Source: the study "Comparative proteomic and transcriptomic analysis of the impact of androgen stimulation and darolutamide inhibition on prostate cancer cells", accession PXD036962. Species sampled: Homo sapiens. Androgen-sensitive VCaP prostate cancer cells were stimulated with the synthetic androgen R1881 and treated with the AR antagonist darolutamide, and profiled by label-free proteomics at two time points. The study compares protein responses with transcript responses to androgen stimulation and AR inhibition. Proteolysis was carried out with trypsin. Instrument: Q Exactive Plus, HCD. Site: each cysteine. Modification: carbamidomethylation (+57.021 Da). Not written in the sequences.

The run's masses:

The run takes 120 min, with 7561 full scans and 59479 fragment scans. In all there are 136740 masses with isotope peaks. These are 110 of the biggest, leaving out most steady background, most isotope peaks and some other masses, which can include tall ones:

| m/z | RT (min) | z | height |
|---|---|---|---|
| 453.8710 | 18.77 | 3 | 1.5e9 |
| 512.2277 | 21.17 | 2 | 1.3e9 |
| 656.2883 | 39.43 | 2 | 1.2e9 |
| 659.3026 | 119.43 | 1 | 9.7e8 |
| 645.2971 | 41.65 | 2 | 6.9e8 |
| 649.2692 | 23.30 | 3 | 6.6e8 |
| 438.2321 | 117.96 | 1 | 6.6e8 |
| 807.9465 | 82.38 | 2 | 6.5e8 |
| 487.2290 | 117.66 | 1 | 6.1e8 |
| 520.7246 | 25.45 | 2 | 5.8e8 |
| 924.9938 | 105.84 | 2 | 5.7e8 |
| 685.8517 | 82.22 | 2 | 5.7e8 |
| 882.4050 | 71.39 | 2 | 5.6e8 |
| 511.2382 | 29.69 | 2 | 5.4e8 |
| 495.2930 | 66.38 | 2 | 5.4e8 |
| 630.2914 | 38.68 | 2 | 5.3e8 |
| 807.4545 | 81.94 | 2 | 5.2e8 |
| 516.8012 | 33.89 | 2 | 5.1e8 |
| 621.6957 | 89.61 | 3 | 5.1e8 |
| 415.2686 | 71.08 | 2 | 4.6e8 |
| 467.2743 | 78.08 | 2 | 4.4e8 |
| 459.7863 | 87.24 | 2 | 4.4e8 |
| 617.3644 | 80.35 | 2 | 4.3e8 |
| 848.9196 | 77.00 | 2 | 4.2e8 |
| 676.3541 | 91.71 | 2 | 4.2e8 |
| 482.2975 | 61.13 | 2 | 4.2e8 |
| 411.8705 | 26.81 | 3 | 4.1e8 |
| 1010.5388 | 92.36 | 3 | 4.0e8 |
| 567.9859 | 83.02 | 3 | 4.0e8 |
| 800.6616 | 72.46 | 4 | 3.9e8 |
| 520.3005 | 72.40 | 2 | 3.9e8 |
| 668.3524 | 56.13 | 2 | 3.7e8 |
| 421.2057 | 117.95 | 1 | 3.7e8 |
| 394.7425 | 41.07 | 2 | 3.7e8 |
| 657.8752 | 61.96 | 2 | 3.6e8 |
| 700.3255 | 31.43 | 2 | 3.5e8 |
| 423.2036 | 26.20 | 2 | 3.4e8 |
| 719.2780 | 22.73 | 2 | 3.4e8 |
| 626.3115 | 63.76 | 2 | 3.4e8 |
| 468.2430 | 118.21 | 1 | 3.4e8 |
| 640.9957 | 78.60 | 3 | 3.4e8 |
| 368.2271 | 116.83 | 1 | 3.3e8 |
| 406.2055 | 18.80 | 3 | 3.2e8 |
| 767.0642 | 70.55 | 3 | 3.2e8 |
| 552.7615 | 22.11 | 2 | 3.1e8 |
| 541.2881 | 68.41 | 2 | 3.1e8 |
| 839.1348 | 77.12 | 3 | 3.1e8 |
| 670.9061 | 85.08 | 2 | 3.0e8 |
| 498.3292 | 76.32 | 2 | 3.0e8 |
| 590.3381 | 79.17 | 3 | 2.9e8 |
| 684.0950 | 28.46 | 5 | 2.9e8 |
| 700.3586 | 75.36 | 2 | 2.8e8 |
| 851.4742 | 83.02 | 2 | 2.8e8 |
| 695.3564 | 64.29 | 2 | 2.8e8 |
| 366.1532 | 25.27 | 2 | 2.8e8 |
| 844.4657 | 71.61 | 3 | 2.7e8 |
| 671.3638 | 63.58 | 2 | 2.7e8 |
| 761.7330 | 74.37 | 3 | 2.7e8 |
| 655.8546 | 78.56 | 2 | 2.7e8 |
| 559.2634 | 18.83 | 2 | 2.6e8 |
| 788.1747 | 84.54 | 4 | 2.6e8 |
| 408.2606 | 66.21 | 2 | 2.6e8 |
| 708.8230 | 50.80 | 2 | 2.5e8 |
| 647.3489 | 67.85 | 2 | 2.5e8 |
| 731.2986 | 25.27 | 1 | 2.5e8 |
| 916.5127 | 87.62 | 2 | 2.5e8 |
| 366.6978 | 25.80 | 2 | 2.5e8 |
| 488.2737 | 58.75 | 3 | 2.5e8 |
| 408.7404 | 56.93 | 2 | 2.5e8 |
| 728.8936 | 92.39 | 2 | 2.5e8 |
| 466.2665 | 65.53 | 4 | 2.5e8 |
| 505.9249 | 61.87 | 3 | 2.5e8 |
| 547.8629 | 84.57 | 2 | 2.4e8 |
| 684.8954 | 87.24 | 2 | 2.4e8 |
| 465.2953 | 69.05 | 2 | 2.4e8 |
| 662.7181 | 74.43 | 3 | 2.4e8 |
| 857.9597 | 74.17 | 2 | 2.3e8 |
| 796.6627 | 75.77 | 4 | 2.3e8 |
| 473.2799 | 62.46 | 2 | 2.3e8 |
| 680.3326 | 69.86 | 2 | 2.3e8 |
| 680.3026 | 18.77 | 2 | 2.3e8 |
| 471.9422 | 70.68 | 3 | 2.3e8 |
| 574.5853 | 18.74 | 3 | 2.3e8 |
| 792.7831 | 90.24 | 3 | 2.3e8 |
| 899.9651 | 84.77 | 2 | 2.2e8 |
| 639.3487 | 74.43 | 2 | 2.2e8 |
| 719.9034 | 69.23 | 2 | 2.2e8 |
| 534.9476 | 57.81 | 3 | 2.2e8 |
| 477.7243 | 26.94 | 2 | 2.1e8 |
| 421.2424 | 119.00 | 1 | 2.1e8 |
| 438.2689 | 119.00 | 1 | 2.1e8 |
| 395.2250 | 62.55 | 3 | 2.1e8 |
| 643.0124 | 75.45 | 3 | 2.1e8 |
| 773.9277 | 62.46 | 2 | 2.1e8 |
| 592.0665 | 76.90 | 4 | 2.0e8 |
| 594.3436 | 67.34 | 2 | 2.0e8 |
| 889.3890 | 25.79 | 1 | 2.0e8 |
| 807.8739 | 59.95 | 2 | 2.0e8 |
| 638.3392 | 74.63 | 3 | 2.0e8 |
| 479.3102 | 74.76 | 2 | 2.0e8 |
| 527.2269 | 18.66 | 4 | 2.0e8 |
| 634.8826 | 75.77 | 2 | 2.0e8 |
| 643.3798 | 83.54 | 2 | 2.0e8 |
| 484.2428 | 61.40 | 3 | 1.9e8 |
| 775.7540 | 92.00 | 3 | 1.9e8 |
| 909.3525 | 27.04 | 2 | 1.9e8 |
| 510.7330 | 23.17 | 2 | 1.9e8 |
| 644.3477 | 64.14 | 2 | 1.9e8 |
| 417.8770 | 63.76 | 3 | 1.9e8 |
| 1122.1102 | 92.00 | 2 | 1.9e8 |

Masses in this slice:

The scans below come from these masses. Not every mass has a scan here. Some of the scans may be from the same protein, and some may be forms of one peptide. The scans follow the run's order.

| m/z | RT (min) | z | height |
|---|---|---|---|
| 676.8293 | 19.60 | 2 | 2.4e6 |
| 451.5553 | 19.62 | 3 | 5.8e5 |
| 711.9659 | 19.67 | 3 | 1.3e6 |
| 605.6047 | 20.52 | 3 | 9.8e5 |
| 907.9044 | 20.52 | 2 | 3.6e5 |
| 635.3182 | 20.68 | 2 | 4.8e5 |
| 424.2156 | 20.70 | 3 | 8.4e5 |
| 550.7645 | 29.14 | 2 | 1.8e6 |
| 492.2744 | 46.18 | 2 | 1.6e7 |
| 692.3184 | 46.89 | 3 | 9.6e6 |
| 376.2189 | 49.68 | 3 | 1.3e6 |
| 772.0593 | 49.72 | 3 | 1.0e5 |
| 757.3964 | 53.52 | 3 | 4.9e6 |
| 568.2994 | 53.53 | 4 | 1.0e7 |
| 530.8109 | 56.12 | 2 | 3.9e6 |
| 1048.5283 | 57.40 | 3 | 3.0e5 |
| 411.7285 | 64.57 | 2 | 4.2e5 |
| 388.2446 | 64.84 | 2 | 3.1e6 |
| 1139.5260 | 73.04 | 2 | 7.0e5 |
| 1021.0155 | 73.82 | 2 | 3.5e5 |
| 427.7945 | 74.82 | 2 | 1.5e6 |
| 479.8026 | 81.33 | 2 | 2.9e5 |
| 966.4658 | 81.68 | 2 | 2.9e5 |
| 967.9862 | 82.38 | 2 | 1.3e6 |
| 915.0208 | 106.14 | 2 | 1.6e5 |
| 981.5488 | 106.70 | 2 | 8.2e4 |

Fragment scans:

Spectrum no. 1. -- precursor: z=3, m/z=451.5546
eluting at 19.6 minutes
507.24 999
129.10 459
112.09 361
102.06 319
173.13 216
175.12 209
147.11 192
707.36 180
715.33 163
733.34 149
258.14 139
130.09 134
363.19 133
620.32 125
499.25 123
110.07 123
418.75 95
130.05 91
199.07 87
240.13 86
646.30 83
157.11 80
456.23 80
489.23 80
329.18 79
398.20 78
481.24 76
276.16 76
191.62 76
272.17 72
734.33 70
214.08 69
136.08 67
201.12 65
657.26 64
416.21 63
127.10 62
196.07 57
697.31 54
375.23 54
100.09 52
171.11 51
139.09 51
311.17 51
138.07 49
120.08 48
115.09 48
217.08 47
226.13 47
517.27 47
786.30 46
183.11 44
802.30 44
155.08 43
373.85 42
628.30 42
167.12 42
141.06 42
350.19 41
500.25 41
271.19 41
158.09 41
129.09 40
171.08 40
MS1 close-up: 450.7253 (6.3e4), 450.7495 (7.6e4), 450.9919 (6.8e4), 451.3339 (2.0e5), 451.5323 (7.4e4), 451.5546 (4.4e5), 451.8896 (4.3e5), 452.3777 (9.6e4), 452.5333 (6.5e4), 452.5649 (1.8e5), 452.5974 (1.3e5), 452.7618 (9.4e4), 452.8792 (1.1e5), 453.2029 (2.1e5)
Best hit: KAESTESIGSSEK
Estimated probability: 0.99
Protein: Regulator of nonsense transcripts 3B (UPF3B, Q9BZI7)
Identified fragments: 147.11 -> y1, 276.16 -> y2, 363.19 -> y3, 507.24 -> y5, 620.32 -> y6, 707.36 -> y7, 329.18 -> b3, 416.21 -> b4, 517.27 -> b5, 646.30 -> b6, 733.34 -> b7, 129.10 -> y1-H2O, 130.09 -> y1-NH3, 258.14 -> y2-H2O, 489.23 -> y5-H2O, 183.11 -> b2-NH3, 311.17 -> b3-H2O, 398.20 -> b4-H2O, 499.25 -> b5-H2O, 628.30 -> b6-H2O, 715.33 -> b7-H2O, 171.11 -> int. IG, 173.13 -> int. SI-CO, 199.07 -> int. ES-H2O, 201.12 -> int. SI, 217.08 -> int. ES, 102.06 -> imm(E)

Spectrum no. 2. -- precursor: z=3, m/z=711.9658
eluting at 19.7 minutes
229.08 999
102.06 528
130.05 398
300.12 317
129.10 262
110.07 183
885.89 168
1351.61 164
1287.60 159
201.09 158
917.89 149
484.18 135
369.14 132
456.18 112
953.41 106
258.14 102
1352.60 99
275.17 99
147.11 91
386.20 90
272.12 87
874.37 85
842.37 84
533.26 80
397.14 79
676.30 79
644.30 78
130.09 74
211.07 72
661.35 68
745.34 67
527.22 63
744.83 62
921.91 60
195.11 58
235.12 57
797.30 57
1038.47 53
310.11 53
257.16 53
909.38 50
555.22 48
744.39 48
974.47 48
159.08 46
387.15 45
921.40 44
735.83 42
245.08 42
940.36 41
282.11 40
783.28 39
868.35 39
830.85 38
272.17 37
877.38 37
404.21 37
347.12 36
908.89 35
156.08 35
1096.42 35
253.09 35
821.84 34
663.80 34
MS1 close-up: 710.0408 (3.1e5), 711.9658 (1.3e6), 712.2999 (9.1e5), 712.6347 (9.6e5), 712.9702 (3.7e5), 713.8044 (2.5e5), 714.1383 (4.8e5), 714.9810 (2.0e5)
Best hit: (+27.99)-AEASSGDHPTDTEM(+15.99)KEEQK
Estimated probability: 0.80
Protein: Peptidyl-prolyl cis-trans isomerase FKBP4 (FKBP4, Q02790), if the peptide is right
Identified fragments: 147.11 -> y1, 275.17 -> y2, 404.21 -> y3, 533.26 -> y4, 661.35 -> y5, 1038.47 -> y8, 1351.61 -> y11, 676.30 -> y11^2, 744.83 -> y12^2, 830.85 -> y14^2, 874.37 -> y15^2, 917.89 -> y16^2, 953.41 -> y17^2, 229.08 -> b2, 300.12 -> b3, 387.15 -> b4, 783.28 -> b8, 1096.42 -> b11, 129.10 -> y1-H2O, 130.09 -> y1-NH3, 257.16 -> y2-H2O, 258.14 -> y2-NH3, 386.20 -> y3-H2O, 744.39 -> y6-CH4SO, 974.47 -> y8-CH4SO, 1287.60 -> y11-CH4SO, 644.30 -> y11-CH4SO^2, 735.83 -> y12-H2O^2, 821.84 -> y14-H2O^2, 842.37 -> y15-CH4SO^2, 885.89 -> y16-CH4SO^2, 908.89 -> y16-H2O^2, 909.38 -> y16-NH3^2, 211.07 -> b2-H2O, 282.11 -> b3-H2O, 369.14 -> b4-H2O, 201.09 -> a2, 272.12 -> a3, 159.08 -> int. AS, 235.12 -> int. HP, 253.09 -> int. DH, 310.11 -> int. GDH, 347.12 -> int. SSGD, 397.14 -> int. SGDH, 102.06 -> imm(E), 110.07 -> imm(H)

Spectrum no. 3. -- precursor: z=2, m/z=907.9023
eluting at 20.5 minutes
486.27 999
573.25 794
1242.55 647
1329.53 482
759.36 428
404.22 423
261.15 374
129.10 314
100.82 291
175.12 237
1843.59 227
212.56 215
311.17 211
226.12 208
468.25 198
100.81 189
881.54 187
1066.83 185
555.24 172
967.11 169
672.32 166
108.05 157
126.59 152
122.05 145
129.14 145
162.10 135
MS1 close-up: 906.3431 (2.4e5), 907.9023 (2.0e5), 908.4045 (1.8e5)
Best hit: KAEEDPEAADSGEPQNK
Estimated probability: 0.90
Protein: Telomeric repeat-binding factor 2-interacting protein 1 (TERF2IP, Q9NYB0)
Identified fragments: 261.15 -> y2, 486.27 -> y4, 672.32 -> y6, 759.36 -> y7, 1242.55 -> y12, 573.25 -> b5, 1329.53 -> b13, 129.10 -> y1-H2O, 468.25 -> y4-H2O, 311.17 -> b3-H2O, 555.24 -> b5-H2O, 226.12 -> int. PQ

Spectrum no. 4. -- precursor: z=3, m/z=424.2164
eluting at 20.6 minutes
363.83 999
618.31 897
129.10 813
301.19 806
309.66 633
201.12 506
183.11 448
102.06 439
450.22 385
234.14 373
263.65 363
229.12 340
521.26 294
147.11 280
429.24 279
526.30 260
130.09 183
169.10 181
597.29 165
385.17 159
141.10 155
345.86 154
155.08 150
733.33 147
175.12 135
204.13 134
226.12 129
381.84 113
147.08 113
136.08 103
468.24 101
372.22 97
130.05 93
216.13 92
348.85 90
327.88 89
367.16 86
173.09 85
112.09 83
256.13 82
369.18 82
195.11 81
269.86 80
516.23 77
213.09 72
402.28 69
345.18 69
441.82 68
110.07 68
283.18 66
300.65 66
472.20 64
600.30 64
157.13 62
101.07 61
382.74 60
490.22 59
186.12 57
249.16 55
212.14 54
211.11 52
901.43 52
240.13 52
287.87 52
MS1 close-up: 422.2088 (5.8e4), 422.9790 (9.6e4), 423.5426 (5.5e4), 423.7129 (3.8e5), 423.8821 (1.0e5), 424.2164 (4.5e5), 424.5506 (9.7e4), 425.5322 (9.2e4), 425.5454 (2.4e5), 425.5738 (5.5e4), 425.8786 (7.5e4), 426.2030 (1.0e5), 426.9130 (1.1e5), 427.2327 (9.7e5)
Best hit: EVKEEEPGAPGK isolated at M+1
Estimated probability: 0.99
Protein: DNA ligase 1 (LIG1, P18858)
Identified fragments: 147.11 -> y1, 204.13 -> y2, 301.19 -> y3, 372.22 -> y4, 429.24 -> y5, 526.30 -> y6, 263.65 -> y6^2, 521.26 -> y10^2, 229.12 -> b2, 129.10 -> y1-H2O, 130.09 -> y1-NH3, 186.12 -> y2-H2O, 283.18 -> y3-H2O, 211.11 -> b2-H2O, 468.24 -> b4-H2O, 597.29 -> b5-H2O, 102.06 -> a1, 201.12 -> a2, 226.12 -> int. PGA, 516.23 -> int. KEEE

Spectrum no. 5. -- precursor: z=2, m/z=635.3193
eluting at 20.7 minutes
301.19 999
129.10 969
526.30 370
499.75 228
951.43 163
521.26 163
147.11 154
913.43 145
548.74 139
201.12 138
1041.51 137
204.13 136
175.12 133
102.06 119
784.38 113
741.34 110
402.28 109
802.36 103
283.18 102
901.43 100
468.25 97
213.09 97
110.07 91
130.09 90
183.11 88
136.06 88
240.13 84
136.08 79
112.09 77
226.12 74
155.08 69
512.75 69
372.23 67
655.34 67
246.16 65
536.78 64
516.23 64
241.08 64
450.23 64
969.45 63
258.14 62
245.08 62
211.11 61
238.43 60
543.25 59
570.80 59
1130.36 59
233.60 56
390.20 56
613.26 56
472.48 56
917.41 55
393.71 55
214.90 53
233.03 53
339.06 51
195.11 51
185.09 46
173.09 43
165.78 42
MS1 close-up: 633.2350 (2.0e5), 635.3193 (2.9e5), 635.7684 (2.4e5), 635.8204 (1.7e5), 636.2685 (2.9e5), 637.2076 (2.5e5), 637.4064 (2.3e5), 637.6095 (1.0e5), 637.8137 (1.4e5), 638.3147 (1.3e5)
Best hit: EVKEEEPGAPGK
Estimated probability: 0.99
Protein: DNA ligase 1 (LIG1, P18858)
Identified fragments: 147.11 -> y1, 204.13 -> y2, 301.19 -> y3, 372.23 -> y4, 526.30 -> y6, 655.34 -> y7, 784.38 -> y8, 913.43 -> y9, 1041.51 -> y10, 521.26 -> y10^2, 570.80 -> y11^2, 969.45 -> b9, 129.10 -> y1-H2O, 130.09 -> y1-NH3, 283.18 -> y3-H2O, 512.75 -> y10-NH3^2, 211.11 -> b2-H2O, 468.25 -> b4-H2O, 951.43 -> b9-H2O, 102.06 -> a1, 201.12 -> a2, 155.08 -> int. PG, 226.12 -> int. PGA, 240.13 -> int. KE-H2O, 258.14 -> int. KE, 516.23 -> int. KEEE

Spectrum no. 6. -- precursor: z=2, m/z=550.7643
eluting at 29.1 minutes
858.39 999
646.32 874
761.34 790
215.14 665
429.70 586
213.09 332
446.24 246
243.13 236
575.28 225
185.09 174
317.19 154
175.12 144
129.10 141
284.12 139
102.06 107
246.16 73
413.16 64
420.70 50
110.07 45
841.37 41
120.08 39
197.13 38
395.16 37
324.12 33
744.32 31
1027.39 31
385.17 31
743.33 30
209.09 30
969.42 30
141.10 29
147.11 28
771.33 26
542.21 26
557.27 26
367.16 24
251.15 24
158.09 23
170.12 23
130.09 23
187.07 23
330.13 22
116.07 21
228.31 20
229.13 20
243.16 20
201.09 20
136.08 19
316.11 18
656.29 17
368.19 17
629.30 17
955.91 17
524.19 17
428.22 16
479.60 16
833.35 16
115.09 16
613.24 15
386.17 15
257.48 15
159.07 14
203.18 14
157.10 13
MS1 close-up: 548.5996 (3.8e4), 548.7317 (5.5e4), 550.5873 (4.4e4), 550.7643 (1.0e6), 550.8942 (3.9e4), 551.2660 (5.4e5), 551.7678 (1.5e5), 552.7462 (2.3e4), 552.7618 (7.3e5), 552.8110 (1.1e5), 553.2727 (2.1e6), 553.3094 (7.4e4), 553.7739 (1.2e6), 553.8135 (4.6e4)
Best hit: LEPDAEEAAR
Estimated probability: 0.99
Protein: Transient receptor potential cation channel subfamily M member 4 (TRPM4, Q8TD43)
Identified fragments: 175.12 -> y1, 246.16 -> y2, 317.19 -> y3, 446.24 -> y4, 575.28 -> y5, 646.32 -> y6, 761.34 -> y7, 858.39 -> y8, 429.70 -> y8^2, 243.13 -> b2, 158.09 -> y1-NH3, 229.13 -> y2-NH3, 428.22 -> y4-H2O, 557.27 -> y5-H2O, 743.33 -> y7-H2O, 744.32 -> y7-NH3, 841.37 -> y8-NH3, 420.70 -> y8-H2O^2, 969.42 -> y9-H2O, 215.14 -> a2, 159.07 -> int. DA-CO, 185.09 -> int. PD-CO, 187.07 -> int. DA, 201.09 -> int. AE, 213.09 -> int. PD, 284.12 -> int. PDA, 316.11 -> int. DAE, 330.13 -> int. AEE, 413.16 -> int. EPDA, 542.21 -> int. PDAEE, 613.24 -> int. PDAEEA, 102.06 -> imm(E)

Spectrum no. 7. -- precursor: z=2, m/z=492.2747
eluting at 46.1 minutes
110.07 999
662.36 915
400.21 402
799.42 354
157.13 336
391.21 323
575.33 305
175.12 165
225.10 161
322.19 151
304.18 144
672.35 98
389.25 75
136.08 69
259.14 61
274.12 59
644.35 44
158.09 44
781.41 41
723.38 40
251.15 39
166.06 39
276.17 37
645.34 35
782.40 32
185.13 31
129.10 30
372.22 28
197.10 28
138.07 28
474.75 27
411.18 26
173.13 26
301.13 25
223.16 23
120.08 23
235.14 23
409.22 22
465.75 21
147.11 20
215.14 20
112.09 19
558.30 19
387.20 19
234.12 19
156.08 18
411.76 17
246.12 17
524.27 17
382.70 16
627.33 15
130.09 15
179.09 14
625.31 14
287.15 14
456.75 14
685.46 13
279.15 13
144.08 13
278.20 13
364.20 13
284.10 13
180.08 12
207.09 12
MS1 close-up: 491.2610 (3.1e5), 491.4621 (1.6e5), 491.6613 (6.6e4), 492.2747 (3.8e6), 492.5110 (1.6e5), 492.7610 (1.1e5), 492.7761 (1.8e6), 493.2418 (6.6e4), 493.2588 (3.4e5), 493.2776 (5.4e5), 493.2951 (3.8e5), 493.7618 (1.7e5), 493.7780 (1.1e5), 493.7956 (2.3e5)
Best hit: AIHSWLTR
Estimated probability: 0.99
Protein: Proteasome subunit beta type-4 (PSMB4, P28070)
Identified fragments: 175.12 -> y1, 276.17 -> y2, 389.25 -> y3, 575.33 -> y4, 662.36 -> y5, 799.42 -> y6, 400.21 -> y6^2, 456.75 -> y7^2, 185.13 -> b2, 322.19 -> b3, 409.22 -> b4, 158.09 -> y1-NH3, 259.14 -> y2-NH3, 372.22 -> y3-NH3, 558.30 -> y4-NH3, 644.35 -> y5-H2O, 781.41 -> y6-H2O, 782.40 -> y6-NH3, 304.18 -> b3-H2O, 391.21 -> b4-H2O, 157.13 -> a2, 197.10 -> int. HS-CO, 207.09 -> int. HS-H2O, 215.14 -> int. LT, 223.16 -> int. IH-CO, 225.10 -> int. HS, 246.12 -> int. SW-CO, 251.15 -> int. IH, 274.12 -> int. SW, 387.20 -> int. SWL, 411.18 -> int. HSW, 110.07 -> imm(H), 112.09 -> imm(R-NH3)

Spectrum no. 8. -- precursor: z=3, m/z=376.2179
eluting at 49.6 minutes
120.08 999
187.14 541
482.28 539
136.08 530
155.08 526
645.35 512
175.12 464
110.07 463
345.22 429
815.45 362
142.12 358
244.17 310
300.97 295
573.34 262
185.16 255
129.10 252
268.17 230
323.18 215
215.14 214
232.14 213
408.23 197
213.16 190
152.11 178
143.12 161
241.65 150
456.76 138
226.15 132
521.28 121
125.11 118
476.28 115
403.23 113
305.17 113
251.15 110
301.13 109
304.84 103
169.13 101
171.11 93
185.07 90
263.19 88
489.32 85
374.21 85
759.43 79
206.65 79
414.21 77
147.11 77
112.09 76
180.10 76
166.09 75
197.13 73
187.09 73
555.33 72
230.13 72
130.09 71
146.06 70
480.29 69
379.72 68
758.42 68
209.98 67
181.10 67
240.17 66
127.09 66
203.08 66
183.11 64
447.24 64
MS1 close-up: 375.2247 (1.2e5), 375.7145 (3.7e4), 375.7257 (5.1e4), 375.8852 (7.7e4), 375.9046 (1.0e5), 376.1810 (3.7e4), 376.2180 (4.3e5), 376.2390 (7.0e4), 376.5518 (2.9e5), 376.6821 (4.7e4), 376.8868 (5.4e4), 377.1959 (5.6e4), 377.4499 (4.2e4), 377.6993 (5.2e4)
Best hit: LTPGLYHLGR
Estimated probability: 0.99
Protein: Transient receptor potential cation channel subfamily M member 4 (TRPM4, Q8TD43)
Identified fragments: 175.12 -> y1, 232.14 -> y2, 345.22 -> y3, 482.28 -> y4, 241.65 -> y4^2, 645.35 -> y5, 323.18 -> y5^2, 758.42 -> y6, 379.72 -> y6^2, 815.45 -> y7, 408.23 -> y7^2, 456.76 -> y8^2, 304.84 -> y8^3, 215.14 -> b2, 197.13 -> b2-H2O, 187.14 -> a2, 127.09 -> int. PG-CO, 143.12 -> int. GL-CO, 155.08 -> int. PG, 171.11 -> int. GL, 251.15 -> int. HL, 268.17 -> int. PGL, 301.13 -> int. YH, 414.21 -> int. LYH, 110.07 -> imm(H), 112.09 -> imm(R-NH3), 136.08 -> imm(Y)

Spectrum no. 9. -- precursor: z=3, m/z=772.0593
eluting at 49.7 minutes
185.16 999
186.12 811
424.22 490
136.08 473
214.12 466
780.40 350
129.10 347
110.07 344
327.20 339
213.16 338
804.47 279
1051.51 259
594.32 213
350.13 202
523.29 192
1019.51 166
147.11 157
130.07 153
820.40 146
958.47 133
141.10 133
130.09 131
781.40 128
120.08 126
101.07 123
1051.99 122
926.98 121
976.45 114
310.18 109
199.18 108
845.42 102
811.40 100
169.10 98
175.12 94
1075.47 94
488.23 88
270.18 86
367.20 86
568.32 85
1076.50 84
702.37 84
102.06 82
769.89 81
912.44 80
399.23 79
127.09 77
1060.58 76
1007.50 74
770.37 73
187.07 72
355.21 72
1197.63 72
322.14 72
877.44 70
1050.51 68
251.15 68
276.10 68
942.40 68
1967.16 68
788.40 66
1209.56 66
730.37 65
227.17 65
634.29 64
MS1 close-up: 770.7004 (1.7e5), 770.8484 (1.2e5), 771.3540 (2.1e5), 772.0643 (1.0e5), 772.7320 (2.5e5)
Best hit: IVGEYLTGM(+15.99)HHQQPIAVGGYK
Estimated probability: 0.99
Protein: [Pyruvate dehydrogenase [acetyl-transferring]]-phosphatase 1, mitochondrial (PDP1, Q9P0J1)
Identified fragments: 147.11 -> y1, 310.18 -> y2, 367.20 -> y3, 424.22 -> y4, 523.29 -> y5, 594.32 -> y6, 804.47 -> y8, 1060.58 -> y10, 1197.63 -> y11, 769.89 -> y14^2, 820.40 -> y15^2, 958.47 -> y17^2, 1051.51 -> y19^2, 213.16 -> b2, 270.18 -> b3, 399.23 -> b4, 129.10 -> y1-H2O, 130.09 -> y1-NH3, 788.40 -> y15-CH4SO^2, 811.40 -> y15-H2O^2, 1019.51 -> y19-CH4SO^2, 185.16 -> a2, 187.07 -> int. GE, 214.12 -> int. VGG, 350.13 -> int. GEY, 101.07 -> imm(Q), 102.06 -> imm(E), 110.07 -> imm(H), 136.08 -> imm(Y)

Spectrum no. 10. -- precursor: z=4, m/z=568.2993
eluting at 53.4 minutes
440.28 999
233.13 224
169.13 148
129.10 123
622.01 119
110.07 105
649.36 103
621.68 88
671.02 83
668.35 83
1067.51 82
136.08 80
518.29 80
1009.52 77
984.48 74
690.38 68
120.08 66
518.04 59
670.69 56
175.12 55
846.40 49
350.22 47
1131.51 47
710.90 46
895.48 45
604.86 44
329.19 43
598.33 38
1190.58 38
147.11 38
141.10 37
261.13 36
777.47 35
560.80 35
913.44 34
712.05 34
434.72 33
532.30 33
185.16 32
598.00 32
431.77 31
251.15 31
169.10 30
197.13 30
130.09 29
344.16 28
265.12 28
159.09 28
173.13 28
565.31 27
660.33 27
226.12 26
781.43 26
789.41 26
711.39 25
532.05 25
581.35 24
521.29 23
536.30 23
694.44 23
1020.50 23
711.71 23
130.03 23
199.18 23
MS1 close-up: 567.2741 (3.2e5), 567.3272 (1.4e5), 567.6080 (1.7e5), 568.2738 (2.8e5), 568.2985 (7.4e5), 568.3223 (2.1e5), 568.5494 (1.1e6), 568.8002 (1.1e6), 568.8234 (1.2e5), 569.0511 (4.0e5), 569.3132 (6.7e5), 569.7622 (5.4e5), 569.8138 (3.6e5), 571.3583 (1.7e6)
Best hit: M(+15.99)IM(+15.99)ATNRPDTLDPALLRPGR
Estimated probability: 0.90
Protein: 26S proteasome regulatory subunit 10B (PSMC6, P62333)
Identified fragments: 175.12 -> y1, 329.19 -> y3, 440.28 -> y8^2, 604.86 -> y11^2, 710.90 -> y13^2, 598.00 -> y16^3, 621.68 -> y17^3, 670.69 -> y18^3, 261.13 -> b2, 581.35 -> y5-NH3, 694.44 -> y6-NH3, 431.77 -> y8-NH3^2, 197.13 -> b2-CH4SO, 344.16 -> b3-CH4SO, 233.13 -> a2, 141.10 -> int. PA-CO, 169.10 -> int. PA, 622.01 -> y17^3 iso1, 671.02 -> y18^3 iso1

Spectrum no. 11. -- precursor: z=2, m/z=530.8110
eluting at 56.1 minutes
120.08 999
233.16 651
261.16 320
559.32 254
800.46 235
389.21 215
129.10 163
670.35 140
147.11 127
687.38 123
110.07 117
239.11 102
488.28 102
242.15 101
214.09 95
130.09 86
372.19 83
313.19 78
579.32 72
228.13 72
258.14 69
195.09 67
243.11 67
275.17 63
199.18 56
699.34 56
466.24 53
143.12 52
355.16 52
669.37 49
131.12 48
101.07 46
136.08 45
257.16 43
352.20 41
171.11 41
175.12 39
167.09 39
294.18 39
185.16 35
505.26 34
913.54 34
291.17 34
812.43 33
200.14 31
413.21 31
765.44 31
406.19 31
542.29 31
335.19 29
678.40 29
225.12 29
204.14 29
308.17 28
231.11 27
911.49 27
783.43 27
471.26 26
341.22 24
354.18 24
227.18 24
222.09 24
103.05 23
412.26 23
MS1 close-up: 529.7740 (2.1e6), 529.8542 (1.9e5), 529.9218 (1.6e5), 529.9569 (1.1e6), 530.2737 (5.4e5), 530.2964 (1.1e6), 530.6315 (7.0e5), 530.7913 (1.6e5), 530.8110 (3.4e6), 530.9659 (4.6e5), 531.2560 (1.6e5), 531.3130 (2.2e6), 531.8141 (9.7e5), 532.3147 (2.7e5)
Best hit: FLLQAVNQK
Estimated probability: 0.99
Protein: Regulator of nonsense transcripts 3B (UPF3B, Q9BZI7)
Identified fragments: 147.11 -> y1, 275.17 -> y2, 389.21 -> y3, 488.28 -> y4, 559.32 -> y5, 687.38 -> y6, 800.46 -> y7, 913.54 -> y8, 261.16 -> b2, 129.10 -> y1-H2O, 130.09 -> y1-NH3, 257.16 -> y2-H2O, 258.14 -> y2-NH3, 372.19 -> y3-NH3, 471.26 -> y4-NH3, 542.29 -> y5-NH3, 670.35 -> y6-NH3, 783.43 -> y7-NH3, 233.16 -> a2, 143.12 -> int. AV-CO, 171.11 -> int. AV, 199.18 -> int. LL-CO, 227.18 -> int. LL, 242.15 -> int. LQ, 243.11 -> int. NQ, 313.19 -> int. LQA, 412.26 -> int. LQAV, 413.21 -> int. QAVN, 101.07 -> imm(Q), 120.08 -> imm(F)

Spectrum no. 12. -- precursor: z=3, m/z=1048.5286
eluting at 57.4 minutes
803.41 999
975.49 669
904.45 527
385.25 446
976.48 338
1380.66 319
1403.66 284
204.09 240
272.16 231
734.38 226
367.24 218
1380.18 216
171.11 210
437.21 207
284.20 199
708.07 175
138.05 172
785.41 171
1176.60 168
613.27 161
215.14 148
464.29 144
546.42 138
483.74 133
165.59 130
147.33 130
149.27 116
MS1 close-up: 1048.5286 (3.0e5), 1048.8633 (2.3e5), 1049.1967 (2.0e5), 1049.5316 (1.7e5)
Best hit: LGITPPGNAPTVTSM(+15.99)SSINNTVATPASYHTK
Estimated probability: 0.60
Protein: Isoform 2 of Vesicle-associated membrane protein-associated protein A (VAPA, Q9P0L0-2), if the peptide is right
Identified fragments: 803.41 -> y7, 904.45 -> y8, 975.49 -> y9, 1380.18 -> y27^2, 171.11 -> b2, 284.20 -> b3, 385.25 -> b4, 367.24 -> b4-H2O, 464.29 -> b5-H2O, 215.14 -> int. IT, 272.16 -> int. GIT, 437.21 -> int. PPGNA

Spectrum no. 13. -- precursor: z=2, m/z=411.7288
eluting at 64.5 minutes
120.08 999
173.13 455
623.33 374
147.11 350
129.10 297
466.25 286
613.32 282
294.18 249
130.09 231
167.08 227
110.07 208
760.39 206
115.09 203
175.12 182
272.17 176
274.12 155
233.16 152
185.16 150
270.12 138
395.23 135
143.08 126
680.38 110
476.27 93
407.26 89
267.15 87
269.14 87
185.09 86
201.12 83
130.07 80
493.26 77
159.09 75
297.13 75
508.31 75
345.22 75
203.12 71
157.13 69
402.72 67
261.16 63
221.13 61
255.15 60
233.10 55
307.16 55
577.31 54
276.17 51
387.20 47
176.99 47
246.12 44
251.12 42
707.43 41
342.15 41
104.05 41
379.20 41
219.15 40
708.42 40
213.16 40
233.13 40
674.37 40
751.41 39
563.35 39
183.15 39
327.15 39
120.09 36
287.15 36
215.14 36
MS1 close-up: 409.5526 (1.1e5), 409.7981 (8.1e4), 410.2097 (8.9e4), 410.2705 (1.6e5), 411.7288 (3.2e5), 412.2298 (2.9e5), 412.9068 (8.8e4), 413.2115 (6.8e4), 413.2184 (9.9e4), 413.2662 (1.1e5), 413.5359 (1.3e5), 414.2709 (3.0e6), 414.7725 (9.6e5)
Best hit: AASWLFK
Estimated probability: 0.98
Protein: Intermembrane lipid transfer protein VPS13D (VPS13D, Q5THJ4)
Identified fragments: 147.11 -> y1, 294.18 -> y2, 407.26 -> y3, 680.38 -> y5, 751.41 -> y6, 143.08 -> b2, 129.10 -> y1-H2O, 130.09 -> y1-NH3, 276.17 -> y2-H2O, 115.09 -> a2, 402.72 -> prec-H2O^2, 387.20 -> int. SWL, 120.08 -> imm(F), 159.09 -> imm(W)

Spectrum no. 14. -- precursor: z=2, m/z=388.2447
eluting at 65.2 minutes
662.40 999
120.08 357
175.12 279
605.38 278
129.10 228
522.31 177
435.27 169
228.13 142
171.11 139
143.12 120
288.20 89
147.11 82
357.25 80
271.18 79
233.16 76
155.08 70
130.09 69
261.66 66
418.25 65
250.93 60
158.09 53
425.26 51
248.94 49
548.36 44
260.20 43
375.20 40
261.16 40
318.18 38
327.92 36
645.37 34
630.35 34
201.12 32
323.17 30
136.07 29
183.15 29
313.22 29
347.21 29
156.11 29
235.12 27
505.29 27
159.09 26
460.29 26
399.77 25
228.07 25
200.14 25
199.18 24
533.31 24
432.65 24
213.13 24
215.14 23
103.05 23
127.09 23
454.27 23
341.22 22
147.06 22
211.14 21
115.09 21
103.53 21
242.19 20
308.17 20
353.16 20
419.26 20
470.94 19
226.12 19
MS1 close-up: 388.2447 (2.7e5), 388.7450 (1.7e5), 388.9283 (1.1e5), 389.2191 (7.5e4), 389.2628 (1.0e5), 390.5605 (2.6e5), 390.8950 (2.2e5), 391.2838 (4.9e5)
Best hit: LGGLFLR
Estimated probability: 0.90
Lower-ranked matches: IGGLFIR, probability 0.05
Mass alone cannot separate the I and L versions.
Protein: Intermembrane lipid transfer protein VPS13D (VPS13D, Q5THJ4) (or a close relative)
Identified fragments (first sequence): 175.12 -> y1, 288.20 -> y2, 435.27 -> y3, 548.36 -> y4, 605.38 -> y5, 662.40 -> y6, 171.11 -> b2, 228.13 -> b3, 341.22 -> b4, 158.09 -> y1-NH3, 271.18 -> y2-NH3, 418.25 -> y3-NH3, 645.37 -> y6-NH3, 143.12 -> a2, 200.14 -> a3, 313.22 -> a4, 233.16 -> int. LF-CO, 261.16 -> int. LF, 318.18 -> int. GLF, 375.20 -> int. GGLF, 120.08 -> imm(F)

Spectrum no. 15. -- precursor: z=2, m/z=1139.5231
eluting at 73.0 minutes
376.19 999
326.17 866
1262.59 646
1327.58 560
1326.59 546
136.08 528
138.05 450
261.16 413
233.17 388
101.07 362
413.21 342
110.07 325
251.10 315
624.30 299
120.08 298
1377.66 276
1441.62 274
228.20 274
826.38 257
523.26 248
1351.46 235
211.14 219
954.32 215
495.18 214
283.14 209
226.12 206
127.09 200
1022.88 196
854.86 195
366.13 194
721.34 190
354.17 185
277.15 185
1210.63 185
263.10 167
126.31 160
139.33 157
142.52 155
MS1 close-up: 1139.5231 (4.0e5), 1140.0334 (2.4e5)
Best hit: IFDYSPLDPTQDFNTQM(+15.99)TK isolated at M+1
Estimated probability: 0.90
Protein: Ubiquitin carboxyl-terminal hydrolase 13 (USP13, Q92995)
Identified fragments: 523.26 -> y4, 624.30 -> y5, 1326.59 -> y11, 1441.62 -> y12, 826.38 -> y14^2, 261.16 -> b2, 376.19 -> b3, 1262.59 -> y11-CH4SO, 233.17 -> a2, 326.17 -> int. PLD, 366.13 -> int. DYS, 413.21 -> int. SPLD, 101.07 -> imm(Q), 120.08 -> imm(F), 136.08 -> imm(Y), 1327.58 -> y11 iso1

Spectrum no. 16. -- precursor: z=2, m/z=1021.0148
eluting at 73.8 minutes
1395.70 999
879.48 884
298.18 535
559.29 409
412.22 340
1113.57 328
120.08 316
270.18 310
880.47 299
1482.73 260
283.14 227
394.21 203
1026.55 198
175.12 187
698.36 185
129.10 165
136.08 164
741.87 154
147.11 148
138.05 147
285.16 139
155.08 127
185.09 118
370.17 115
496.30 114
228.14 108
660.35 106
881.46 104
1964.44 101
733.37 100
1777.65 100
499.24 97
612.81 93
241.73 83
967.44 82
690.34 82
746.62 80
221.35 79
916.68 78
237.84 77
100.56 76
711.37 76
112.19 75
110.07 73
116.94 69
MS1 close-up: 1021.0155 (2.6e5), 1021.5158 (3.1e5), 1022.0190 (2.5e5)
Best hit: (+27.99)-VGLNFSPGQSFPASQAHLR
Estimated probability: 0.90
Protein: Alpha-2-macroglobulin (A2M, Q7SIH1, Bos taurus), a common contaminant
Identified fragments: 175.12 -> y1, 496.30 -> y4, 879.48 -> y8, 1026.55 -> y9, 1113.57 -> y10, 1395.70 -> y13, 698.36 -> y13^2, 1482.73 -> y14, 741.87 -> y14^2, 185.09 -> b2, 298.18 -> b3, 412.22 -> b4, 559.29 -> b5, 612.81 -> y11-NH3^2, 394.21 -> b4-H2O, 270.18 -> a3, 155.08 -> int. PG, 228.14 -> int. LN, 283.14 -> int. PGQ, 285.16 -> int. GLN, 370.17 -> int. SPGQ, 110.07 -> imm(H), 120.08 -> imm(F)

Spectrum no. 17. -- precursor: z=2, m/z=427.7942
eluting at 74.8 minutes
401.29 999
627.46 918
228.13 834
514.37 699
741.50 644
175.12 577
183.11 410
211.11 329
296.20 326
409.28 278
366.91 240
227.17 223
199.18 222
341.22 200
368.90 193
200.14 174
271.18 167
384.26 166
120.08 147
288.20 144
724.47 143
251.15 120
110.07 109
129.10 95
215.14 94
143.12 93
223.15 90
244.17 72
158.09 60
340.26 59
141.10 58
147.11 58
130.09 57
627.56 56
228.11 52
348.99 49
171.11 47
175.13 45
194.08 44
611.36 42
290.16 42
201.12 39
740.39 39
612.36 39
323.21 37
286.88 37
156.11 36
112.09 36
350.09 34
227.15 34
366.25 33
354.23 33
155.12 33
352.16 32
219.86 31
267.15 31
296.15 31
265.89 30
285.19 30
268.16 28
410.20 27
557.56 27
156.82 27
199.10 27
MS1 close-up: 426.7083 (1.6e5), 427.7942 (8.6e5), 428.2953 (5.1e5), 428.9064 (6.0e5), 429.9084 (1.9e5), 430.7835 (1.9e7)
Best hit: LNLLLLR
Estimated probability: 0.70
Lower-ranked matches: LNLILIR, probability 0.30
Mass alone cannot separate the I and L versions.
Protein: Intermembrane lipid transfer protein VPS13D (VPS13D, Q5THJ4) (or a close relative)
Identified fragments (first sequence): 175.12 -> y1, 288.20 -> y2, 401.29 -> y3, 514.37 -> y4, 627.46 -> y5, 741.50 -> y6, 228.13 -> b2, 341.22 -> b3, 158.09 -> y1-NH3, 271.18 -> y2-NH3, 384.26 -> y3-NH3, 724.47 -> y6-NH3, 211.11 -> b2-NH3, 323.21 -> b3-H2O, 200.14 -> a2, 199.18 -> int. LL-CO, 227.17 -> int. LL, 340.26 -> int. LLL, 112.09 -> imm(R-NH3)

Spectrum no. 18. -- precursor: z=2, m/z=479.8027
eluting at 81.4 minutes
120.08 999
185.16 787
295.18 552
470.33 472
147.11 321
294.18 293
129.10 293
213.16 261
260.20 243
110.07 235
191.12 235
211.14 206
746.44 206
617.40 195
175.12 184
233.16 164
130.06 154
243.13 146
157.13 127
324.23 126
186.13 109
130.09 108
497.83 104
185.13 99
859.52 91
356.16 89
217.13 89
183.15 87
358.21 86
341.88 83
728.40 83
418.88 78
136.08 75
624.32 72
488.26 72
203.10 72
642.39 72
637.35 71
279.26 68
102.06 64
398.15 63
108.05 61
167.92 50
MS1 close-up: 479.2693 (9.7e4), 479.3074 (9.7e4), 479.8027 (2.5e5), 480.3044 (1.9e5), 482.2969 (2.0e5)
Best hit: VLEFPLLK
Estimated probability: 0.99
Protein: Interleukin-17 receptor C (IL17RC, Q8NAC3)
Identified fragments: 147.11 -> y1, 260.20 -> y2, 470.33 -> y4, 617.40 -> y5, 746.44 -> y6, 859.52 -> y7, 213.16 -> b2, 129.10 -> y1-H2O, 130.09 -> y1-NH3, 185.16 -> a2, 183.15 -> int. PL-CO, 211.14 -> int. PL, 243.13 -> int. LE, 324.23 -> int. PLL, 358.21 -> int. FPL, 102.06 -> imm(E), 120.08 -> imm(F)

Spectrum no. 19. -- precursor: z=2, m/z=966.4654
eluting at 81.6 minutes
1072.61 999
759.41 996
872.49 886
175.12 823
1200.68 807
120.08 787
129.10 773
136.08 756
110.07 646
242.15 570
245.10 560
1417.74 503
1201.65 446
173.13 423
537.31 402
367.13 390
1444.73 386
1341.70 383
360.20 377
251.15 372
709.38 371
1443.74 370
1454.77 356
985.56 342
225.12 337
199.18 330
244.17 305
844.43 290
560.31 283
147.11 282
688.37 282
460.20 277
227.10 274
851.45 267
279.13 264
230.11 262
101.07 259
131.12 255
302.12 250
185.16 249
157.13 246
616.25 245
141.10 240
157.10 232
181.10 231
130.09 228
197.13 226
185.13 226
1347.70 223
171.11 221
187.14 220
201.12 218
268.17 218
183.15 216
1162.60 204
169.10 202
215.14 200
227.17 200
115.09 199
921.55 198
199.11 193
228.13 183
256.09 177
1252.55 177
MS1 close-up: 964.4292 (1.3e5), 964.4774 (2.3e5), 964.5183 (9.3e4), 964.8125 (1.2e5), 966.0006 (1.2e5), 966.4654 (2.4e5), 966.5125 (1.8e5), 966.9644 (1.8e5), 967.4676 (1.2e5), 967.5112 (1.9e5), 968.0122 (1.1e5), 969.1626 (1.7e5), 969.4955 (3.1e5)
Best hit: EDPM(+15.99)GWQSLLAQTVANR
Estimated probability: 0.99
Protein: Anaphase-promoting complex subunit 1 (ANAPC1, Q9H1A4)
Identified fragments: 175.12 -> y1, 360.20 -> y3, 560.31 -> y5, 688.37 -> y6, 759.41 -> y7, 872.49 -> y8, 1072.61 -> y10, 1200.68 -> y11, 844.43 -> y15^2, 302.12 -> int. PM(+15.99)G, 616.25 -> int. PM(+15.99)GWQ, 101.07 -> imm(Q)

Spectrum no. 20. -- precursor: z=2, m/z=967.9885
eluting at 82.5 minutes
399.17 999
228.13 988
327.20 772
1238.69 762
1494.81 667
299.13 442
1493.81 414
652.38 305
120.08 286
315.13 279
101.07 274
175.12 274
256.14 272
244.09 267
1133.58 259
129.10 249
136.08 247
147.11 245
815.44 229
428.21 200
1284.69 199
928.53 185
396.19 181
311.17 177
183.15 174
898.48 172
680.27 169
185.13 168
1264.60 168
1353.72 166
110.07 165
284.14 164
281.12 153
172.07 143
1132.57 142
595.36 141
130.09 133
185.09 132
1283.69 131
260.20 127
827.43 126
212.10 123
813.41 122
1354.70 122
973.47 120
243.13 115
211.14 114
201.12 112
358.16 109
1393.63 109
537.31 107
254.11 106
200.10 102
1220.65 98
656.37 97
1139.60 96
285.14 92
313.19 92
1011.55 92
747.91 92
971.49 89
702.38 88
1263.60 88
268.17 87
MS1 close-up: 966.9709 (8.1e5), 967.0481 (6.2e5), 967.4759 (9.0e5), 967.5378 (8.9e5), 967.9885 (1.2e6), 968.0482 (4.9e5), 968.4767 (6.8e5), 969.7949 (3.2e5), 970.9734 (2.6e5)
Best hit: (+27.99)-VGNPWDPNVLYGPLHTK
Estimated probability: 0.85
Protein: Alpha-aminoadipic semialdehyde dehydrogenase (ALDH7A1, P49419)
Identified fragments: 147.11 -> y1, 595.36 -> y5, 652.38 -> y6, 815.44 -> y7, 928.53 -> y8, 1238.69 -> y11, 1353.72 -> y12, 185.09 -> b2, 299.13 -> b3, 396.19 -> b4, 129.10 -> y1-H2O, 130.09 -> y1-NH3, 281.12 -> b3-H2O, 680.27 -> b6-NH3, 268.17 -> int. GPL, 311.17 -> int. PNV, 327.20 -> int. NVL, 399.17 -> int. PWD, 110.07 -> imm(H), 136.08 -> imm(Y)

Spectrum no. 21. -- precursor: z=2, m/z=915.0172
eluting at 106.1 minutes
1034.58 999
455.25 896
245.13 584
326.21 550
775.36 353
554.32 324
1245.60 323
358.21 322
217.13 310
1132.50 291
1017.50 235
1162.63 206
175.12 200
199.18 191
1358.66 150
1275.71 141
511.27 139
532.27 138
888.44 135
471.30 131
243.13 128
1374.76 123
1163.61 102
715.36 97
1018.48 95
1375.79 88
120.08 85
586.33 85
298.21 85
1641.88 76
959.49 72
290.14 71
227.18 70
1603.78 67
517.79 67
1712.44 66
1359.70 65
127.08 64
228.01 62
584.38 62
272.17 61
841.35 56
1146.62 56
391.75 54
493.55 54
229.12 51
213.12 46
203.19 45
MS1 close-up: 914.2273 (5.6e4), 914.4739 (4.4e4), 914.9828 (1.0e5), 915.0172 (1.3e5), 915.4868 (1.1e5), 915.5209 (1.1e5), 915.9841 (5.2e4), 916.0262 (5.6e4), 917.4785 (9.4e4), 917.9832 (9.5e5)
Best hit: (+27.99)-ALIEVLQPLIAEHQAR
Estimated probability: 0.90
Protein: Tryptophan--tRNA ligase, cytoplasmic (WARS1, P23381)
Identified fragments: 175.12 -> y1, 511.27 -> y4, 1034.58 -> y9, 517.79 -> y9^2, 1162.63 -> y10, 1275.71 -> y11, 213.12 -> b2, 326.21 -> b3, 455.25 -> b4, 554.32 -> b5, 298.21 -> a3, 199.18 -> int. LI-CO, 227.18 -> int. LI, 229.12 -> int. EV, 243.13 -> int. IE

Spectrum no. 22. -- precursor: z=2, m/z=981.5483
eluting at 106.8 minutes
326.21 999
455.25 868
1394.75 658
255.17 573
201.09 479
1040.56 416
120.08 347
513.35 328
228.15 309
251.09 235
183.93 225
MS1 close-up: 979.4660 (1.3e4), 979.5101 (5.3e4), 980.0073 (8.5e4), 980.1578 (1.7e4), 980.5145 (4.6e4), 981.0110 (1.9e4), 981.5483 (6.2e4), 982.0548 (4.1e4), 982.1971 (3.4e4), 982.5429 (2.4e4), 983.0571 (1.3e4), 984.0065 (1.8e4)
Best hit: (+27.99)-LLAELPASVHALTGVDLSK
Estimated probability: 0.40
Protein: Flotillin-2 (FLOT2, Q14254), if the peptide is right
Identified fragments: 1040.56 -> y10, 1394.75 -> y14, 255.17 -> b2, 326.21 -> b3, 455.25 -> b4, 201.09 -> int. AE

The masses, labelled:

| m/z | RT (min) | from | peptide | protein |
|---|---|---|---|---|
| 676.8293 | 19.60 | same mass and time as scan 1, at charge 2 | KAESTESIGSSEK | UPF3B |
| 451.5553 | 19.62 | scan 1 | KAESTESIGSSEK | UPF3B |
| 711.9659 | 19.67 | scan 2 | (+27.99)-AEASSGDHPTDTEM(+15.99)KEEQK (uncertain) | FKBP4, if the peptide is right |
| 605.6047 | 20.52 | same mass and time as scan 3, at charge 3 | KAEEDPEAADSGEPQNK | TERF2IP |
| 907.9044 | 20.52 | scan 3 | KAEEDPEAADSGEPQNK | TERF2IP |
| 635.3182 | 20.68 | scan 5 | EVKEEEPGAPGK | LIG1 |
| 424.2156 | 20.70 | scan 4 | EVKEEEPGAPGK isolated at M+1 | LIG1 |
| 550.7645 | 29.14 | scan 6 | LEPDAEEAAR | TRPM4 |
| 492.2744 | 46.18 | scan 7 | AIHSWLTR | PSMB4 |
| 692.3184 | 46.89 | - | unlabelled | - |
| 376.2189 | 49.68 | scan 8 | LTPGLYHLGR | TRPM4 |
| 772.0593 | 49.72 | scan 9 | IVGEYLTGM(+15.99)HHQQPIAVGGYK | PDP1 |
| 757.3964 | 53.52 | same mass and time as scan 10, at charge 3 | M(+15.99)IM(+15.99)ATNRPDTLDPALLRPGR | PSMC6 |
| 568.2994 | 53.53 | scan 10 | M(+15.99)IM(+15.99)ATNRPDTLDPALLRPGR | PSMC6 |
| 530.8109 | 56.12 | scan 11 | FLLQAVNQK | UPF3B |
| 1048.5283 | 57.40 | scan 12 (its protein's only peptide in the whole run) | LGITPPGNAPTVTSM(+15.99)SSINNTVATPASYHTK (uncertain) | VAPA, if the peptide is right (rests on one peptide) |
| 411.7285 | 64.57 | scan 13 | AASWLFK | VPS13D |
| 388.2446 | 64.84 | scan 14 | LGGLFLR | VPS13D (or a close relative) |
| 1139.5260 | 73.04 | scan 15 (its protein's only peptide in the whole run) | IFDYSPLDPTQDFNTQM(+15.99)TK isolated at M+1 | USP13 (rests on one peptide) |
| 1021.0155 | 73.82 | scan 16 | (+27.99)-VGLNFSPGQSFPASQAHLR | A2M of Bos taurus, a contaminant |
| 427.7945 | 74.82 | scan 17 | LNLLLLR (I or L uncertain) | VPS13D (or a close relative) |
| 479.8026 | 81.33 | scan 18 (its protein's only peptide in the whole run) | VLEFPLLK | IL17RC (rests on one peptide) |
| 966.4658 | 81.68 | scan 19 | EDPM(+15.99)GWQSLLAQTVANR | ANAPC1 |
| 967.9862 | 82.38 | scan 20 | (+27.99)-VGNPWDPNVLYGPLHTK | ALDH7A1 |
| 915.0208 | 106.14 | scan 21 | (+27.99)-ALIEVLQPLIAEHQAR | WARS1 |
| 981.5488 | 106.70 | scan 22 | (+27.99)-LLAELPASVHALTGVDLSK (only a guess) | FLOT2, if the peptide is right |

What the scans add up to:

- Scans 1 and 11: 2 peptides of Regulator of nonsense transcripts 3B (UPF3B, Q9BZI7). These scans cover residues 273-281 and 406-418 of its 483 residues.
- Scans 6 and 8: 2 peptides of Transient receptor potential cation channel subfamily M member 4 (TRPM4, Q8TD43). These scans cover residues 602-611 and 883-892 of its 1214 residues.
- Scans 13, 14 and 17: 3 peptides of Intermembrane lipid transfer protein VPS13D (VPS13D, Q5THJ4). These scans cover residues 552-558, 1173-1179 and 2669-2675 of its 4388 residues. 2 of the peptides could also come from a close relative.